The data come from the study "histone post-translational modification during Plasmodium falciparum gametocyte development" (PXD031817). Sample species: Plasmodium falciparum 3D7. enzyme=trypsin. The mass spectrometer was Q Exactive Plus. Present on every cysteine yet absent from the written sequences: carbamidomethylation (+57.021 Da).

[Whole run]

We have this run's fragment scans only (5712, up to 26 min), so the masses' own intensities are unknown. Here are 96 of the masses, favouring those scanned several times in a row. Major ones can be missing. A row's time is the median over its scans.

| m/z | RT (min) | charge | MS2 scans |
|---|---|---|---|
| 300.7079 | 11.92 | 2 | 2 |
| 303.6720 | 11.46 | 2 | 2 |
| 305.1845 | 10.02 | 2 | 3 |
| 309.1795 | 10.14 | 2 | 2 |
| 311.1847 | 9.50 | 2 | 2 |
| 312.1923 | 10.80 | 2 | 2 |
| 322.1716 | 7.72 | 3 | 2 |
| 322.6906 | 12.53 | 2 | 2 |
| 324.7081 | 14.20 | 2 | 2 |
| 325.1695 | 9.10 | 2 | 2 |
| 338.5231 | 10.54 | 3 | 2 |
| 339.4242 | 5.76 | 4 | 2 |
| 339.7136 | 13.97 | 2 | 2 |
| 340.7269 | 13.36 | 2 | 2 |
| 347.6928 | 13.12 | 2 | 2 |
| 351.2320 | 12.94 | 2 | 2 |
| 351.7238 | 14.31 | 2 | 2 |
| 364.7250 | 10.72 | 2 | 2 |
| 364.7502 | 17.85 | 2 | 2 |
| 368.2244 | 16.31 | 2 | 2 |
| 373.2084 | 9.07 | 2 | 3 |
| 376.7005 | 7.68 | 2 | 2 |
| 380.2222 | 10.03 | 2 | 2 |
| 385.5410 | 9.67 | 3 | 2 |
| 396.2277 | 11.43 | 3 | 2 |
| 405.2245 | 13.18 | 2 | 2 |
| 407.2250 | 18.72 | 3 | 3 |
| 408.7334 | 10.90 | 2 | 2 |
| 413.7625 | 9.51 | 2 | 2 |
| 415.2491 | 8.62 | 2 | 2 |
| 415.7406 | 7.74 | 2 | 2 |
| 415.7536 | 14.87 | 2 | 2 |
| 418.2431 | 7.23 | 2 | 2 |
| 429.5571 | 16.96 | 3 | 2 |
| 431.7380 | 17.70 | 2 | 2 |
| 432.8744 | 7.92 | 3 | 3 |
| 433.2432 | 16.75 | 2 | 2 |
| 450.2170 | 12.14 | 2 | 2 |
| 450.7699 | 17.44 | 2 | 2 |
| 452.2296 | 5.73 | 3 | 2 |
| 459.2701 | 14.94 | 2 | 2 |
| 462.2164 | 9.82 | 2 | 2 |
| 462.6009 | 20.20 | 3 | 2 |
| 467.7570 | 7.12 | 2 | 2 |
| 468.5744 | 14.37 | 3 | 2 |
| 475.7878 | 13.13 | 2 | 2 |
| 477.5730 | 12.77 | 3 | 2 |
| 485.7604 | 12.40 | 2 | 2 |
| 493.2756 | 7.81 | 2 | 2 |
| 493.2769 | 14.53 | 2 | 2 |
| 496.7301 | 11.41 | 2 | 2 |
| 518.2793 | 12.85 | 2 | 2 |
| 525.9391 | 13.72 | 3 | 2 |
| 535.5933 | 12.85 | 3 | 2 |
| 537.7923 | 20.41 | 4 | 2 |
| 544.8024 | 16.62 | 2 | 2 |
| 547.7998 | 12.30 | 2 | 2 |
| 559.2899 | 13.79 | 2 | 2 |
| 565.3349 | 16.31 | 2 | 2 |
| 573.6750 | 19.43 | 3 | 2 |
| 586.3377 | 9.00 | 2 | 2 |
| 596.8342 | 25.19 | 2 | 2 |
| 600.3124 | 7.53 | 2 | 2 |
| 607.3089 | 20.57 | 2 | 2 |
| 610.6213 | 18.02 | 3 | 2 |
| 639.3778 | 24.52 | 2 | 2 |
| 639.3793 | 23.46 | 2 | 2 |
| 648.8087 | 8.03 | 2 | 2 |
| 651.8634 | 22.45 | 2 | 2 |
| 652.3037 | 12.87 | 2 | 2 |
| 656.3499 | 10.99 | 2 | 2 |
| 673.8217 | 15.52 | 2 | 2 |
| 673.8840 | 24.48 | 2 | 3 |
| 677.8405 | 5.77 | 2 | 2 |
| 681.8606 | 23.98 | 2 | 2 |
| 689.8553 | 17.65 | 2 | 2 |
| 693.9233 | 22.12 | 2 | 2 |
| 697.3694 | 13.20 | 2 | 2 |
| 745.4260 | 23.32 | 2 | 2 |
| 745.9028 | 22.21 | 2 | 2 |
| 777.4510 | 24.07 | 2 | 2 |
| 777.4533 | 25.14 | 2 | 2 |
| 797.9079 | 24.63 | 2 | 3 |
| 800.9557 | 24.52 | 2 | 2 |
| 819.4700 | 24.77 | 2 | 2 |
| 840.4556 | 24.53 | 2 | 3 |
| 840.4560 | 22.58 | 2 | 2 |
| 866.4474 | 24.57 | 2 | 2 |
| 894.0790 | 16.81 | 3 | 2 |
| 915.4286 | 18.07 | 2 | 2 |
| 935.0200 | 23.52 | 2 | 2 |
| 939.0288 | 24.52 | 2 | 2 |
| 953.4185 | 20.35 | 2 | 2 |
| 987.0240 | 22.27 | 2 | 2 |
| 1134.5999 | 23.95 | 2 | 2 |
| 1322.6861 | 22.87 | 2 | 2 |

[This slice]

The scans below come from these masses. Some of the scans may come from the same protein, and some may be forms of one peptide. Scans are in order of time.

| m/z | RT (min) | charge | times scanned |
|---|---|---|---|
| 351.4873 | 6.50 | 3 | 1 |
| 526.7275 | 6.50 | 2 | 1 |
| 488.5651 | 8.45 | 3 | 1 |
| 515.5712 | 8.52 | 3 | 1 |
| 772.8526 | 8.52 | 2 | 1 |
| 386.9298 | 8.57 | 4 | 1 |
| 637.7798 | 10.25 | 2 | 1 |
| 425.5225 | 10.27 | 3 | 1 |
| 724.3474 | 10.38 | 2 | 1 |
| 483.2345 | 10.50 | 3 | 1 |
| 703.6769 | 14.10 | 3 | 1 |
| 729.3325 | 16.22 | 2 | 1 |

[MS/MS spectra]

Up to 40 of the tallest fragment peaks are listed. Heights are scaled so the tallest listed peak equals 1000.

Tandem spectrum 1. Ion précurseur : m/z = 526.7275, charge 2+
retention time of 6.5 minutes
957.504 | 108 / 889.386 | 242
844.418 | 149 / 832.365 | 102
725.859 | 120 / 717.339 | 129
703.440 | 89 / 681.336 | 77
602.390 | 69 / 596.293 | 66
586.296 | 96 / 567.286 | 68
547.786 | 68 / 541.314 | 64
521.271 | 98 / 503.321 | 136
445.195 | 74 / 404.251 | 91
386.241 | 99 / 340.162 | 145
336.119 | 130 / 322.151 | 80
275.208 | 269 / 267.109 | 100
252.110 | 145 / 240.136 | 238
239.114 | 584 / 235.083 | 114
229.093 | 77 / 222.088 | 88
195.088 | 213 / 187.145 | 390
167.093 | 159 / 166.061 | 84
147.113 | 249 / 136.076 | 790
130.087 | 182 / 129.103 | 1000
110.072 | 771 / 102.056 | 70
Candidate sequences:
- YGDMTNHSK (high)
Source protein: Uncharacterized protein (PF3D7_0608600, C6KST4)
Ions assigned:
| m/z | ion |
|---|---|
| 147.11 | y1 |
| 586.30 | y5 |
| 717.34 | y6 |
| 832.37 | y7 |
| 889.39 | y8 |
| 445.20 | y8²⁺ |
| 336.12 | b3 |
| 129.10 | y1-H2O |
| 130.09 | y1-NH3 |
| 110.07 | H immonium |
| 136.08 | Y immonium |
Likely also present: THTINNNVNHLSSEHEKK (4+, m/z 526.26): b2 239.11, y2 275.21, b3 340.16, y3 404.25, y4 541.31, b5 567.29, b6 681.34, y7 844.42, y8 957.50

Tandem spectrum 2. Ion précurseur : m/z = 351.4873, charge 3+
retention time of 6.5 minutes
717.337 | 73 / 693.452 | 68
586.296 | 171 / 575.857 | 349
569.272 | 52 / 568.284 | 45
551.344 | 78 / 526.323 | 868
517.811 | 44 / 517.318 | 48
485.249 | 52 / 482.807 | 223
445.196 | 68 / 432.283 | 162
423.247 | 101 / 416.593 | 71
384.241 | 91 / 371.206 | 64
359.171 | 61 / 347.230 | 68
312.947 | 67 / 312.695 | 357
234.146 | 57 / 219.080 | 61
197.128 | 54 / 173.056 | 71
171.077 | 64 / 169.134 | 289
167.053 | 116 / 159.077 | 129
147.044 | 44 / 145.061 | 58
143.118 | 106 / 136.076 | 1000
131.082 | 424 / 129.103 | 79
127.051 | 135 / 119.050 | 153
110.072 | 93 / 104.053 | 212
Same neutral mass as scan 1, in a different charge state and at about the same time. Shared peaks include scan 1's y5, y6 and y8²⁺.
Candidate sequences:
- YGDMTNHSK (high)
Source protein: Uncharacterized protein (PF3D7_0608600, C6KST4)
Ions assigned:
| m/z | ion |
|---|---|
| 234.15 | y2 |
| 371.21 | y3 |
| 485.25 | y4 |
| 586.30 | y5 |
| 717.34 | y6 |
| 359.17 | y6²⁺ |
| 445.20 | y8²⁺ |
| 129.10 | y1-H2O |
| 568.28 | y5-H2O |
| 569.27 | y5-NH3 |
| 104.05 | M immonium |
| 110.07 | H immonium |
| 136.08 | Y immonium |

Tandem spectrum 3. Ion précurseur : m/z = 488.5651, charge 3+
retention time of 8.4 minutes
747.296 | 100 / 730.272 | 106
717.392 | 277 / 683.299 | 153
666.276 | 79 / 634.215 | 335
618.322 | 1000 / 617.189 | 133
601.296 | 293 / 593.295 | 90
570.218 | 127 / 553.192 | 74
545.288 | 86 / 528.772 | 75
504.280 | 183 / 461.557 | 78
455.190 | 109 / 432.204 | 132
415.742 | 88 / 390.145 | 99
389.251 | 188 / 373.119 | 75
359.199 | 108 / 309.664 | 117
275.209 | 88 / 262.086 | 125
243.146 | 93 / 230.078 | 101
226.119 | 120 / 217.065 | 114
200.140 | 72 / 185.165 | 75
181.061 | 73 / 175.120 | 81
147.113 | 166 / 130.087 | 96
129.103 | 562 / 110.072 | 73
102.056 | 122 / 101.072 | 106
Candidate sequences:
- M[Oxidation]NQEDLVNDNKK (high)
Source protein: Uncharacterized protein (PF3D7_0608600, C6KST4)
Ions assigned:
| m/z | ion |
|---|---|
| 147.11 | y1 |
| 275.21 | y2 |
| 389.25 | y3 |
| 504.28 | y4 |
| 618.32 | y5 |
| 309.66 | y5²⁺ |
| 717.39 | y6 |
| 359.20 | y6²⁺ |
| 415.74 | y7²⁺ |
| 262.09 | b2 |
| 390.15 | b3 |
| 634.22 | b5 |
| 747.30 | b6 |
| 129.10 | y1-H2O |
| 130.09 | y1-NH3 |
| 601.30 | y5-NH3 |
| 528.77 | y9-H2O²⁺ |
| 593.30 | y10-NH3²⁺ |
| 373.12 | b3-NH3 |
| 455.19 | b4-CH4SO |
| 570.22 | b5-CH4SO |
| 617.19 | b5-NH3 |
| 683.30 | b6-CH4SO |
| 730.27 | b6-NH3 |
| 230.08 | internal ND |
| 243.15 | internal NK |
| 101.07 | Q immonium |
| 102.06 | E immonium |

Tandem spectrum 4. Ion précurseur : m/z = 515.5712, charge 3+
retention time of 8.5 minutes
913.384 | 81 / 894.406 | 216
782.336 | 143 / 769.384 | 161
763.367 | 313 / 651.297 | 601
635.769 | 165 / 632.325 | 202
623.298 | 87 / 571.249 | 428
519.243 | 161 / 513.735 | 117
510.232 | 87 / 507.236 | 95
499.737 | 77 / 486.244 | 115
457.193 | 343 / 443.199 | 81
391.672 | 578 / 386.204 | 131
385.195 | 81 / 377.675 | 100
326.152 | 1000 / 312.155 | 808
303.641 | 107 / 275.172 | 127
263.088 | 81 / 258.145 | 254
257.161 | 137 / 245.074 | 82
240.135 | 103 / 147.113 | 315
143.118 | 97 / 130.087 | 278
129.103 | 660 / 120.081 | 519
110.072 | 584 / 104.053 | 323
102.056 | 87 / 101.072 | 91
Candidate sequences:
- NRNEHMMIDEQK (high)
Source protein: Uncharacterized protein (PF3D7_0608600, C6KST4)
Ions assigned:
| m/z | ion |
|---|---|
| 147.11 | y1 |
| 275.17 | y2 |
| 519.24 | y4 |
| 632.33 | y5 |
| 763.37 | y6 |
| 894.41 | y7 |
| 385.20 | b3 |
| 651.30 | b5 |
| 326.15 | b5²⁺ |
| 782.34 | b6 |
| 391.67 | b6²⁺ |
| 913.38 | b7 |
| 457.19 | b7²⁺ |
| 513.74 | b8²⁺ |
| 571.25 | b9²⁺ |
| 635.77 | b10²⁺ |
| 129.10 | y1-H2O |
| 130.09 | y1-NH3 |
| 257.16 | y2-H2O |
| 258.15 | y2-NH3 |
| 386.20 | y3-H2O |
| 507.24 | y8-H2O²⁺ |
| 623.30 | a5 |
| 263.09 | internal MM |
| 101.07 | Q immonium |
| 102.06 | E immonium |
| 104.05 | M immonium |
| 110.07 | H immonium |

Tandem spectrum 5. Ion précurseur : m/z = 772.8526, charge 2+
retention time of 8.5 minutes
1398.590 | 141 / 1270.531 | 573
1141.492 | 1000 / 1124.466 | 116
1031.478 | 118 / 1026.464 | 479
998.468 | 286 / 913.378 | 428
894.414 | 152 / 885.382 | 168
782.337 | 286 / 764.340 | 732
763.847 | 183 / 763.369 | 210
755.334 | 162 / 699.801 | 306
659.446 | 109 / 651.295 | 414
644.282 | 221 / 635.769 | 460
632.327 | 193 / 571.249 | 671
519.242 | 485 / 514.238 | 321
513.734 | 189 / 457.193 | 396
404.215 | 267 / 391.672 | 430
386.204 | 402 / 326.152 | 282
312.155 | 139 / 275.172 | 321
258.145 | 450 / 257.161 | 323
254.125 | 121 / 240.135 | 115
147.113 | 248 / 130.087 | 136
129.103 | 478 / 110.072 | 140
Same neutral mass as scan 4, in a different charge state and at about the same time. The peaks in common include that scan's b9²⁺, b10²⁺, y1, y2, y4, y5, y6 and y7.
Candidate sequences:
- NRNEHMMIDEQK (high)
Source protein: Uncharacterized protein (PF3D7_0608600, C6KST4)
Ions assigned:
| m/z | ion |
|---|---|
| 147.11 | y1 |
| 275.17 | y2 |
| 404.22 | y3 |
| 519.24 | y4 |
| 632.33 | y5 |
| 763.37 | y6 |
| 894.41 | y7 |
| 514.24 | b4 |
| 651.30 | b5 |
| 782.34 | b6 |
| 391.67 | b6²⁺ |
| 913.38 | b7 |
| 457.19 | b7²⁺ |
| 1026.46 | b8 |
| 513.73 | b8²⁺ |
| 1141.49 | b9 |
| 571.25 | b9²⁺ |
| 1270.53 | b10 |
| 635.77 | b10²⁺ |
| 1398.59 | b11 |
| 699.80 | b11²⁺ |
| 129.10 | y1-H2O |
| 130.09 | y1-NH3 |
| 257.16 | y2-H2O |
| 258.15 | y2-NH3 |
| 386.20 | y3-H2O |
| 254.13 | b2-NH3 |
| 1124.47 | b9-NH3 |
| 885.38 | a7 |
| 998.47 | a8 |
| 763.85 | p-H2O²⁺ |
| 764.34 | p-NH3²⁺ |
| 110.07 | H immonium |

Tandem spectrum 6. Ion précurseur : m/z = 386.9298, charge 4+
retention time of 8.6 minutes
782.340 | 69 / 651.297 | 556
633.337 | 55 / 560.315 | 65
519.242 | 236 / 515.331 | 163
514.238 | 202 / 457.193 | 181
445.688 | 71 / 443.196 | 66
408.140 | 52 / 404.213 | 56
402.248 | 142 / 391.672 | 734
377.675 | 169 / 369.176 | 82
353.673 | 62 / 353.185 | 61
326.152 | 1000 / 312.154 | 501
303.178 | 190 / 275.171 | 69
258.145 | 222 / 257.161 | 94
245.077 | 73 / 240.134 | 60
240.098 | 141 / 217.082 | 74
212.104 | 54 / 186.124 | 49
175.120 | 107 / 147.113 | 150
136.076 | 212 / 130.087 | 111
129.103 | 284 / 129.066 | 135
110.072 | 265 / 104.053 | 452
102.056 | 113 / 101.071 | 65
Same neutral mass as scan 5, in a different charge state and at about the same time. Recurring here: that scan's b5, b6, b6²⁺, b7²⁺, y1, y2, y3 and y4.
Candidate sequences:
- NRNEHMMIDEQK (high)
Source protein: Uncharacterized protein (PF3D7_0608600, C6KST4)
Ions assigned:
| m/z | ion |
|---|---|
| 147.11 | y1 |
| 275.17 | y2 |
| 404.21 | y3 |
| 519.24 | y4 |
| 514.24 | b4 |
| 651.30 | b5 |
| 326.15 | b5²⁺ |
| 782.34 | b6 |
| 391.67 | b6²⁺ |
| 457.19 | b7²⁺ |
| 129.10 | y1-H2O |
| 130.09 | y1-NH3 |
| 257.16 | y2-H2O |
| 258.15 | y2-NH3 |
| 217.08 | internal DE-CO |
| 245.08 | internal DE |
| 101.07 | Q immonium |
| 102.06 | E immonium |
| 104.05 | M immonium |
| 110.07 | H immonium |

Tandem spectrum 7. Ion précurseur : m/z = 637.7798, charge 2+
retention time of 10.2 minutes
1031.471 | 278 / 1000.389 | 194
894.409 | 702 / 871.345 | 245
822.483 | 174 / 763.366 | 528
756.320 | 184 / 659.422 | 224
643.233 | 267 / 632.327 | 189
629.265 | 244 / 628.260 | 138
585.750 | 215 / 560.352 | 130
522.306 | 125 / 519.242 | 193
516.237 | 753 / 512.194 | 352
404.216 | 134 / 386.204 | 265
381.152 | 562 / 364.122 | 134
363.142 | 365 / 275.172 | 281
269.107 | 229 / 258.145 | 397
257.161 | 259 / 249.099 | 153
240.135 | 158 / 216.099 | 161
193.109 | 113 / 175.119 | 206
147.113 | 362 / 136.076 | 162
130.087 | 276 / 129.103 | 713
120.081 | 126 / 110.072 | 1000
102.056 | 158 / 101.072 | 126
Relative to scan 6, the neutral mass is about 270.15 Da lighter. Recurring here: that scan's y1, y2, y3 and y4. Shifted by that mass: scan 6's b5 to 381.15 (b3 here), b6 to 512.19 (b4 here).
Candidate sequences:
- NEHMMIDEQK (high)
Source protein: Uncharacterized protein (PF3D7_0608600, C6KST4)
Ions assigned:
| m/z | ion |
|---|---|
| 147.11 | y1 |
| 275.17 | y2 |
| 404.22 | y3 |
| 519.24 | y4 |
| 632.33 | y5 |
| 763.37 | y6 |
| 894.41 | y7 |
| 1031.47 | y8 |
| 516.24 | y8²⁺ |
| 381.15 | b3 |
| 512.19 | b4 |
| 643.23 | b5 |
| 756.32 | b6 |
| 871.35 | b7 |
| 1000.39 | b8 |
| 129.10 | y1-H2O |
| 130.09 | y1-NH3 |
| 257.16 | y2-H2O |
| 258.15 | y2-NH3 |
| 386.20 | y3-H2O |
| 363.14 | b3-H2O |
| 216.10 | a2 |
| 629.27 | p-NH3²⁺ |
| 269.11 | internal HM |
| 101.07 | Q immonium |
| 102.06 | E immonium |
| 110.07 | H immonium |

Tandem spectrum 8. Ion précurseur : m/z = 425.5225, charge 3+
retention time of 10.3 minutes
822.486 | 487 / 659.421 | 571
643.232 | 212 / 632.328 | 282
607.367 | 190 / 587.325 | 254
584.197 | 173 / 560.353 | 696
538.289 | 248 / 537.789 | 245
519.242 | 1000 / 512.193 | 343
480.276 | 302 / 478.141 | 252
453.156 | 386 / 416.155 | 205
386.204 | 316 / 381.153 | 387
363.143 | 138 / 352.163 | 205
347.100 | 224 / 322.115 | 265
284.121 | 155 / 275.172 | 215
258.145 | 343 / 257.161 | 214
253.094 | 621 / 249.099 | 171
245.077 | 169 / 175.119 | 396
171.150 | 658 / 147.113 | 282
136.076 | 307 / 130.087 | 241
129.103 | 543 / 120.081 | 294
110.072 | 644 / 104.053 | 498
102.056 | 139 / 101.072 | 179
The same neutral mass as scan 7, in a different charge state and at about the same time. Recurring here: that scan's b3, b4, b5, y1, y2, y4 and y5.
Candidate sequences:
- NEHMMIDEQK (high)
Source protein: Uncharacterized protein (PF3D7_0608600, C6KST4)
Ions assigned:
| m/z | ion |
|---|---|
| 147.11 | y1 |
| 275.17 | y2 |
| 519.24 | y4 |
| 632.33 | y5 |
| 381.15 | b3 |
| 512.19 | b4 |
| 643.23 | b5 |
| 129.10 | y1-H2O |
| 130.09 | y1-NH3 |
| 257.16 | y2-H2O |
| 258.15 | y2-NH3 |
| 386.20 | y3-H2O |
| 363.14 | b3-H2O |
| 101.07 | Q immonium |
| 102.06 | E immonium |
| 104.05 | M immonium |
| 110.07 | H immonium |

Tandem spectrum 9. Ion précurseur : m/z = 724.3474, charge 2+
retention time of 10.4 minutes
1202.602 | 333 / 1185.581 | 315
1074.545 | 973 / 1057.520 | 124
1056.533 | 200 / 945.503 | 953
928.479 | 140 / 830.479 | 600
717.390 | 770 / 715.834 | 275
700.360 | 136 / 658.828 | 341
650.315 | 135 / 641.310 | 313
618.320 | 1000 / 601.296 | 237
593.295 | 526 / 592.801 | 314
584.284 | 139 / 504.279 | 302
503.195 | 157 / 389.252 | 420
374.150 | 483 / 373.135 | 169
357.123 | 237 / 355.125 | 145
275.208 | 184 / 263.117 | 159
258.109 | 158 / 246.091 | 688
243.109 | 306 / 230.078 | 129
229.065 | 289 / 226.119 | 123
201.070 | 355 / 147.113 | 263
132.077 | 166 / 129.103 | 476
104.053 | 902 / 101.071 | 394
Against scan 3, the neutral mass is about 15.99 Da lighter. The peaks in common include that scan's y1, y2, y3, y4, y5 and y6. Moved by the same mass: that scan's b2 to 246.09, b3 to 374.15.
Candidate sequences:
- MNQEDLVNDNKK (high)
Source protein: Uncharacterized protein (PF3D7_0608600, C6KST4)
Ions assigned:
| m/z | ion |
|---|---|
| 147.11 | y1 |
| 275.21 | y2 |
| 389.25 | y3 |
| 504.28 | y4 |
| 618.32 | y5 |
| 717.39 | y6 |
| 830.48 | y7 |
| 945.50 | y8 |
| 1074.55 | y9 |
| 1202.60 | y10 |
| 658.83 | y11²⁺ |
| 246.09 | b2 |
| 374.15 | b3 |
| 503.20 | b4 |
| 129.10 | y1-H2O |
| 601.30 | y5-NH3 |
| 700.36 | y6-NH3 |
| 928.48 | y8-NH3 |
| 1056.53 | y9-H2O |
| 1057.52 | y9-NH3 |
| 1185.58 | y10-NH3 |
| 592.80 | y10-H2O²⁺ |
| 593.30 | y10-NH3²⁺ |
| 650.32 | y11-NH3²⁺ |
| 229.07 | b2-NH3 |
| 357.12 | b3-NH3 |
| 715.83 | p-NH3²⁺ |
| 230.08 | internal ND |
| 243.11 | internal NQ |
| 258.11 | internal QE |
| 355.13 | internal QED-H2O |
| 373.14 | internal QED |
| 101.07 | Q immonium |
| 104.05 | M immonium |

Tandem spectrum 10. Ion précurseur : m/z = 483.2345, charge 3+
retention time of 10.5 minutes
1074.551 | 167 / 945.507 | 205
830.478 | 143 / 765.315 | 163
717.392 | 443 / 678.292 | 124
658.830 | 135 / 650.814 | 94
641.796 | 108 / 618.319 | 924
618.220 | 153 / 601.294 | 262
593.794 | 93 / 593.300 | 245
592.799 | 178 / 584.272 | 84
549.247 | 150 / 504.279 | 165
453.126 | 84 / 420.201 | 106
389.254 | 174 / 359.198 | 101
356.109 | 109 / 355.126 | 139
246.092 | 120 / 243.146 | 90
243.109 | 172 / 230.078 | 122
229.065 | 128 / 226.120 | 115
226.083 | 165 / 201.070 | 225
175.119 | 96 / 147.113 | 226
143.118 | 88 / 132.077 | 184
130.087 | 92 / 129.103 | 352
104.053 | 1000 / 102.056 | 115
The same neutral mass as scan 9, at another charge and at about the same time. Recurring here: scan 9's y3, y4, y5, y6, y7, y8, y9 and y11²⁺.
Candidate sequences:
- MNQEDLVNDNKK (high)
Source protein: Uncharacterized protein (PF3D7_0608600, C6KST4)
Ions assigned:
| m/z | ion |
|---|---|
| 147.11 | y1 |
| 389.25 | y3 |
| 504.28 | y4 |
| 618.32 | y5 |
| 717.39 | y6 |
| 359.20 | y6²⁺ |
| 830.48 | y7 |
| 945.51 | y8 |
| 1074.55 | y9 |
| 658.83 | y11²⁺ |
| 246.09 | b2 |
| 618.22 | b5 |
| 129.10 | y1-H2O |
| 130.09 | y1-NH3 |
| 601.29 | y5-NH3 |
| 592.80 | y10-H2O²⁺ |
| 593.30 | y10-NH3²⁺ |
| 229.07 | b2-NH3 |
| 230.08 | internal ND |
| 243.11 | internal NQ |
| 243.15 | internal NK |
| 102.06 | E immonium |
| 104.05 | M immonium |

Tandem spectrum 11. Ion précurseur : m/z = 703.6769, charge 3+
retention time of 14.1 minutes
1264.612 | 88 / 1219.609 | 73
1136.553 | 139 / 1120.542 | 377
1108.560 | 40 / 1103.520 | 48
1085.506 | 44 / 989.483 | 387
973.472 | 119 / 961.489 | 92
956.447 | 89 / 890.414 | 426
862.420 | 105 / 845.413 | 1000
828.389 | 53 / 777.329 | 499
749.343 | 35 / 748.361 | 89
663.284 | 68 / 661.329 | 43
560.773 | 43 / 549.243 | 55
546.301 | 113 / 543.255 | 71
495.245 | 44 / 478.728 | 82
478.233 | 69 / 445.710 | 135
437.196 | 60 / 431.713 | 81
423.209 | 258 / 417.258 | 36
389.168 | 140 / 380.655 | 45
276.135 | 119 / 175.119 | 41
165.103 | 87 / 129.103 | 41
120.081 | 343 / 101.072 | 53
Candidate sequences:
- NRYDNNLVFQPSDEKNR (high)
Source protein: Uncharacterized protein (PF3D7_0608600, C6KST4)
Ions assigned:
| m/z | ion |
|---|---|
| 175.12 | y1 |
| 417.26 | y3 |
| 546.30 | y4 |
| 661.33 | y5 |
| 748.36 | y6 |
| 845.41 | y7 |
| 423.21 | y7²⁺ |
| 973.47 | y8 |
| 1120.54 | y9 |
| 560.77 | y9²⁺ |
| 1219.61 | y10 |
| 549.24 | b4 |
| 663.28 | b5 |
| 777.33 | b6 |
| 389.17 | b6²⁺ |
| 890.41 | b7 |
| 445.71 | b7²⁺ |
| 989.48 | b8 |
| 495.25 | b8²⁺ |
| 1136.55 | b9 |
| 1264.61 | b10 |
| 828.39 | y7-NH3 |
| 956.45 | y8-NH3 |
| 478.23 | y8-H2O²⁺ |
| 478.73 | y8-NH3²⁺ |
| 1103.52 | y9-NH3 |
| 380.66 | b6-NH3²⁺ |
| 437.20 | b7-NH3²⁺ |
| 862.42 | a7 |
| 961.49 | a8 |
| 1108.56 | a9 |
| 276.14 | internal FQ |
| 101.07 | Q immonium |
| 120.08 | F immonium |

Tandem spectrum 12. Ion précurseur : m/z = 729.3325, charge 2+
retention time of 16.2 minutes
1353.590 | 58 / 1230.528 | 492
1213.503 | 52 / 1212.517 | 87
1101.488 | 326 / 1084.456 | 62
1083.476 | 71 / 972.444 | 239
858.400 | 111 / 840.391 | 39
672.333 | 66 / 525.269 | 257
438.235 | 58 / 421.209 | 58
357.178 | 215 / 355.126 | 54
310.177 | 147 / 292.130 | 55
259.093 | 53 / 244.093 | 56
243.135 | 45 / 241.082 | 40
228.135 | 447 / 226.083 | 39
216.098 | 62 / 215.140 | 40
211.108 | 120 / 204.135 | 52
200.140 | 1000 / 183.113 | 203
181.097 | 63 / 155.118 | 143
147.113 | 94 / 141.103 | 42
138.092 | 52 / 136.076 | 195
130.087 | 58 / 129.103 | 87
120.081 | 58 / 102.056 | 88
Candidate sequences:
- NLEENEGFSQYK (high)
Source protein: Uncharacterized protein (PF3D7_0608600, C6KST4)
Ions assigned:
| m/z | ion |
|---|---|
| 147.11 | y1 |
| 310.18 | y2 |
| 438.24 | y3 |
| 525.27 | y4 |
| 672.33 | y5 |
| 858.40 | y7 |
| 972.44 | y8 |
| 1101.49 | y9 |
| 1230.53 | y10 |
| 228.14 | b2 |
| 357.18 | b3 |
| 129.10 | y1-H2O |
| 130.09 | y1-NH3 |
| 421.21 | y3-NH3 |
| 840.39 | y7-H2O |
| 1083.48 | y9-H2O |
| 1084.46 | y9-NH3 |
| 1212.52 | y10-H2O |
| 1213.50 | y10-NH3 |
| 211.11 | b2-NH3 |
| 200.14 | a2 |
| 215.14 | internal LE-CO |
| 216.10 | internal SQ |
| 226.08 | internal EN-H2O |
| 241.08 | internal EE-H2O |
| 243.14 | internal LE |
| 244.09 | internal EN |
| 259.09 | internal EE |
| 292.13 | internal QY |
| 102.06 | E immonium |
| 120.08 | F immonium |
| 136.08 | Y immonium |

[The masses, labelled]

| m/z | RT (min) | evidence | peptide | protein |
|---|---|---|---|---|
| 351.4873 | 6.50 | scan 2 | YGDMTNHSK | Uncharacterized protein (C6KST4) |
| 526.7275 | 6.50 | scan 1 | YGDMTNHSK | Uncharacterized protein (C6KST4) |
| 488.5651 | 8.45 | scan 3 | M[Oxidation]NQEDLVNDNKK | Uncharacterized protein (C6KST4) |
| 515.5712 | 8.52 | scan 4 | NRNEHMMIDEQK | Uncharacterized protein (C6KST4) |
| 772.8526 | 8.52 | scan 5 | NRNEHMMIDEQK | Uncharacterized protein (C6KST4) |
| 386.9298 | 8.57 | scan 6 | NRNEHMMIDEQK | Uncharacterized protein (C6KST4) |
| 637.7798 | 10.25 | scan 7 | NEHMMIDEQK | Uncharacterized protein (C6KST4) |
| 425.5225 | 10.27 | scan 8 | NEHMMIDEQK | Uncharacterized protein (C6KST4) |
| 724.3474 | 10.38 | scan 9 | MNQEDLVNDNKK | Uncharacterized protein (C6KST4) |
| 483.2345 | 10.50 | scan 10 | MNQEDLVNDNKK | Uncharacterized protein (C6KST4) |
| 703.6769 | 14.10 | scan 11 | NRYDNNLVFQPSDEKNR | Uncharacterized protein (C6KST4) |
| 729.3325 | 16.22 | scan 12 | NLEENEGFSQYK | Uncharacterized protein (C6KST4) |

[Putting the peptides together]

- Scans 1, 2, 3, 4, 5, 6, 7, 8, 9, 10, 11 and 12: 6 peptides of Uncharacterized protein (PF3D7_0608600, C6KST4). These scans cover residues 128-151, 157-165, 170-181 and 189-205 of its 283 residues.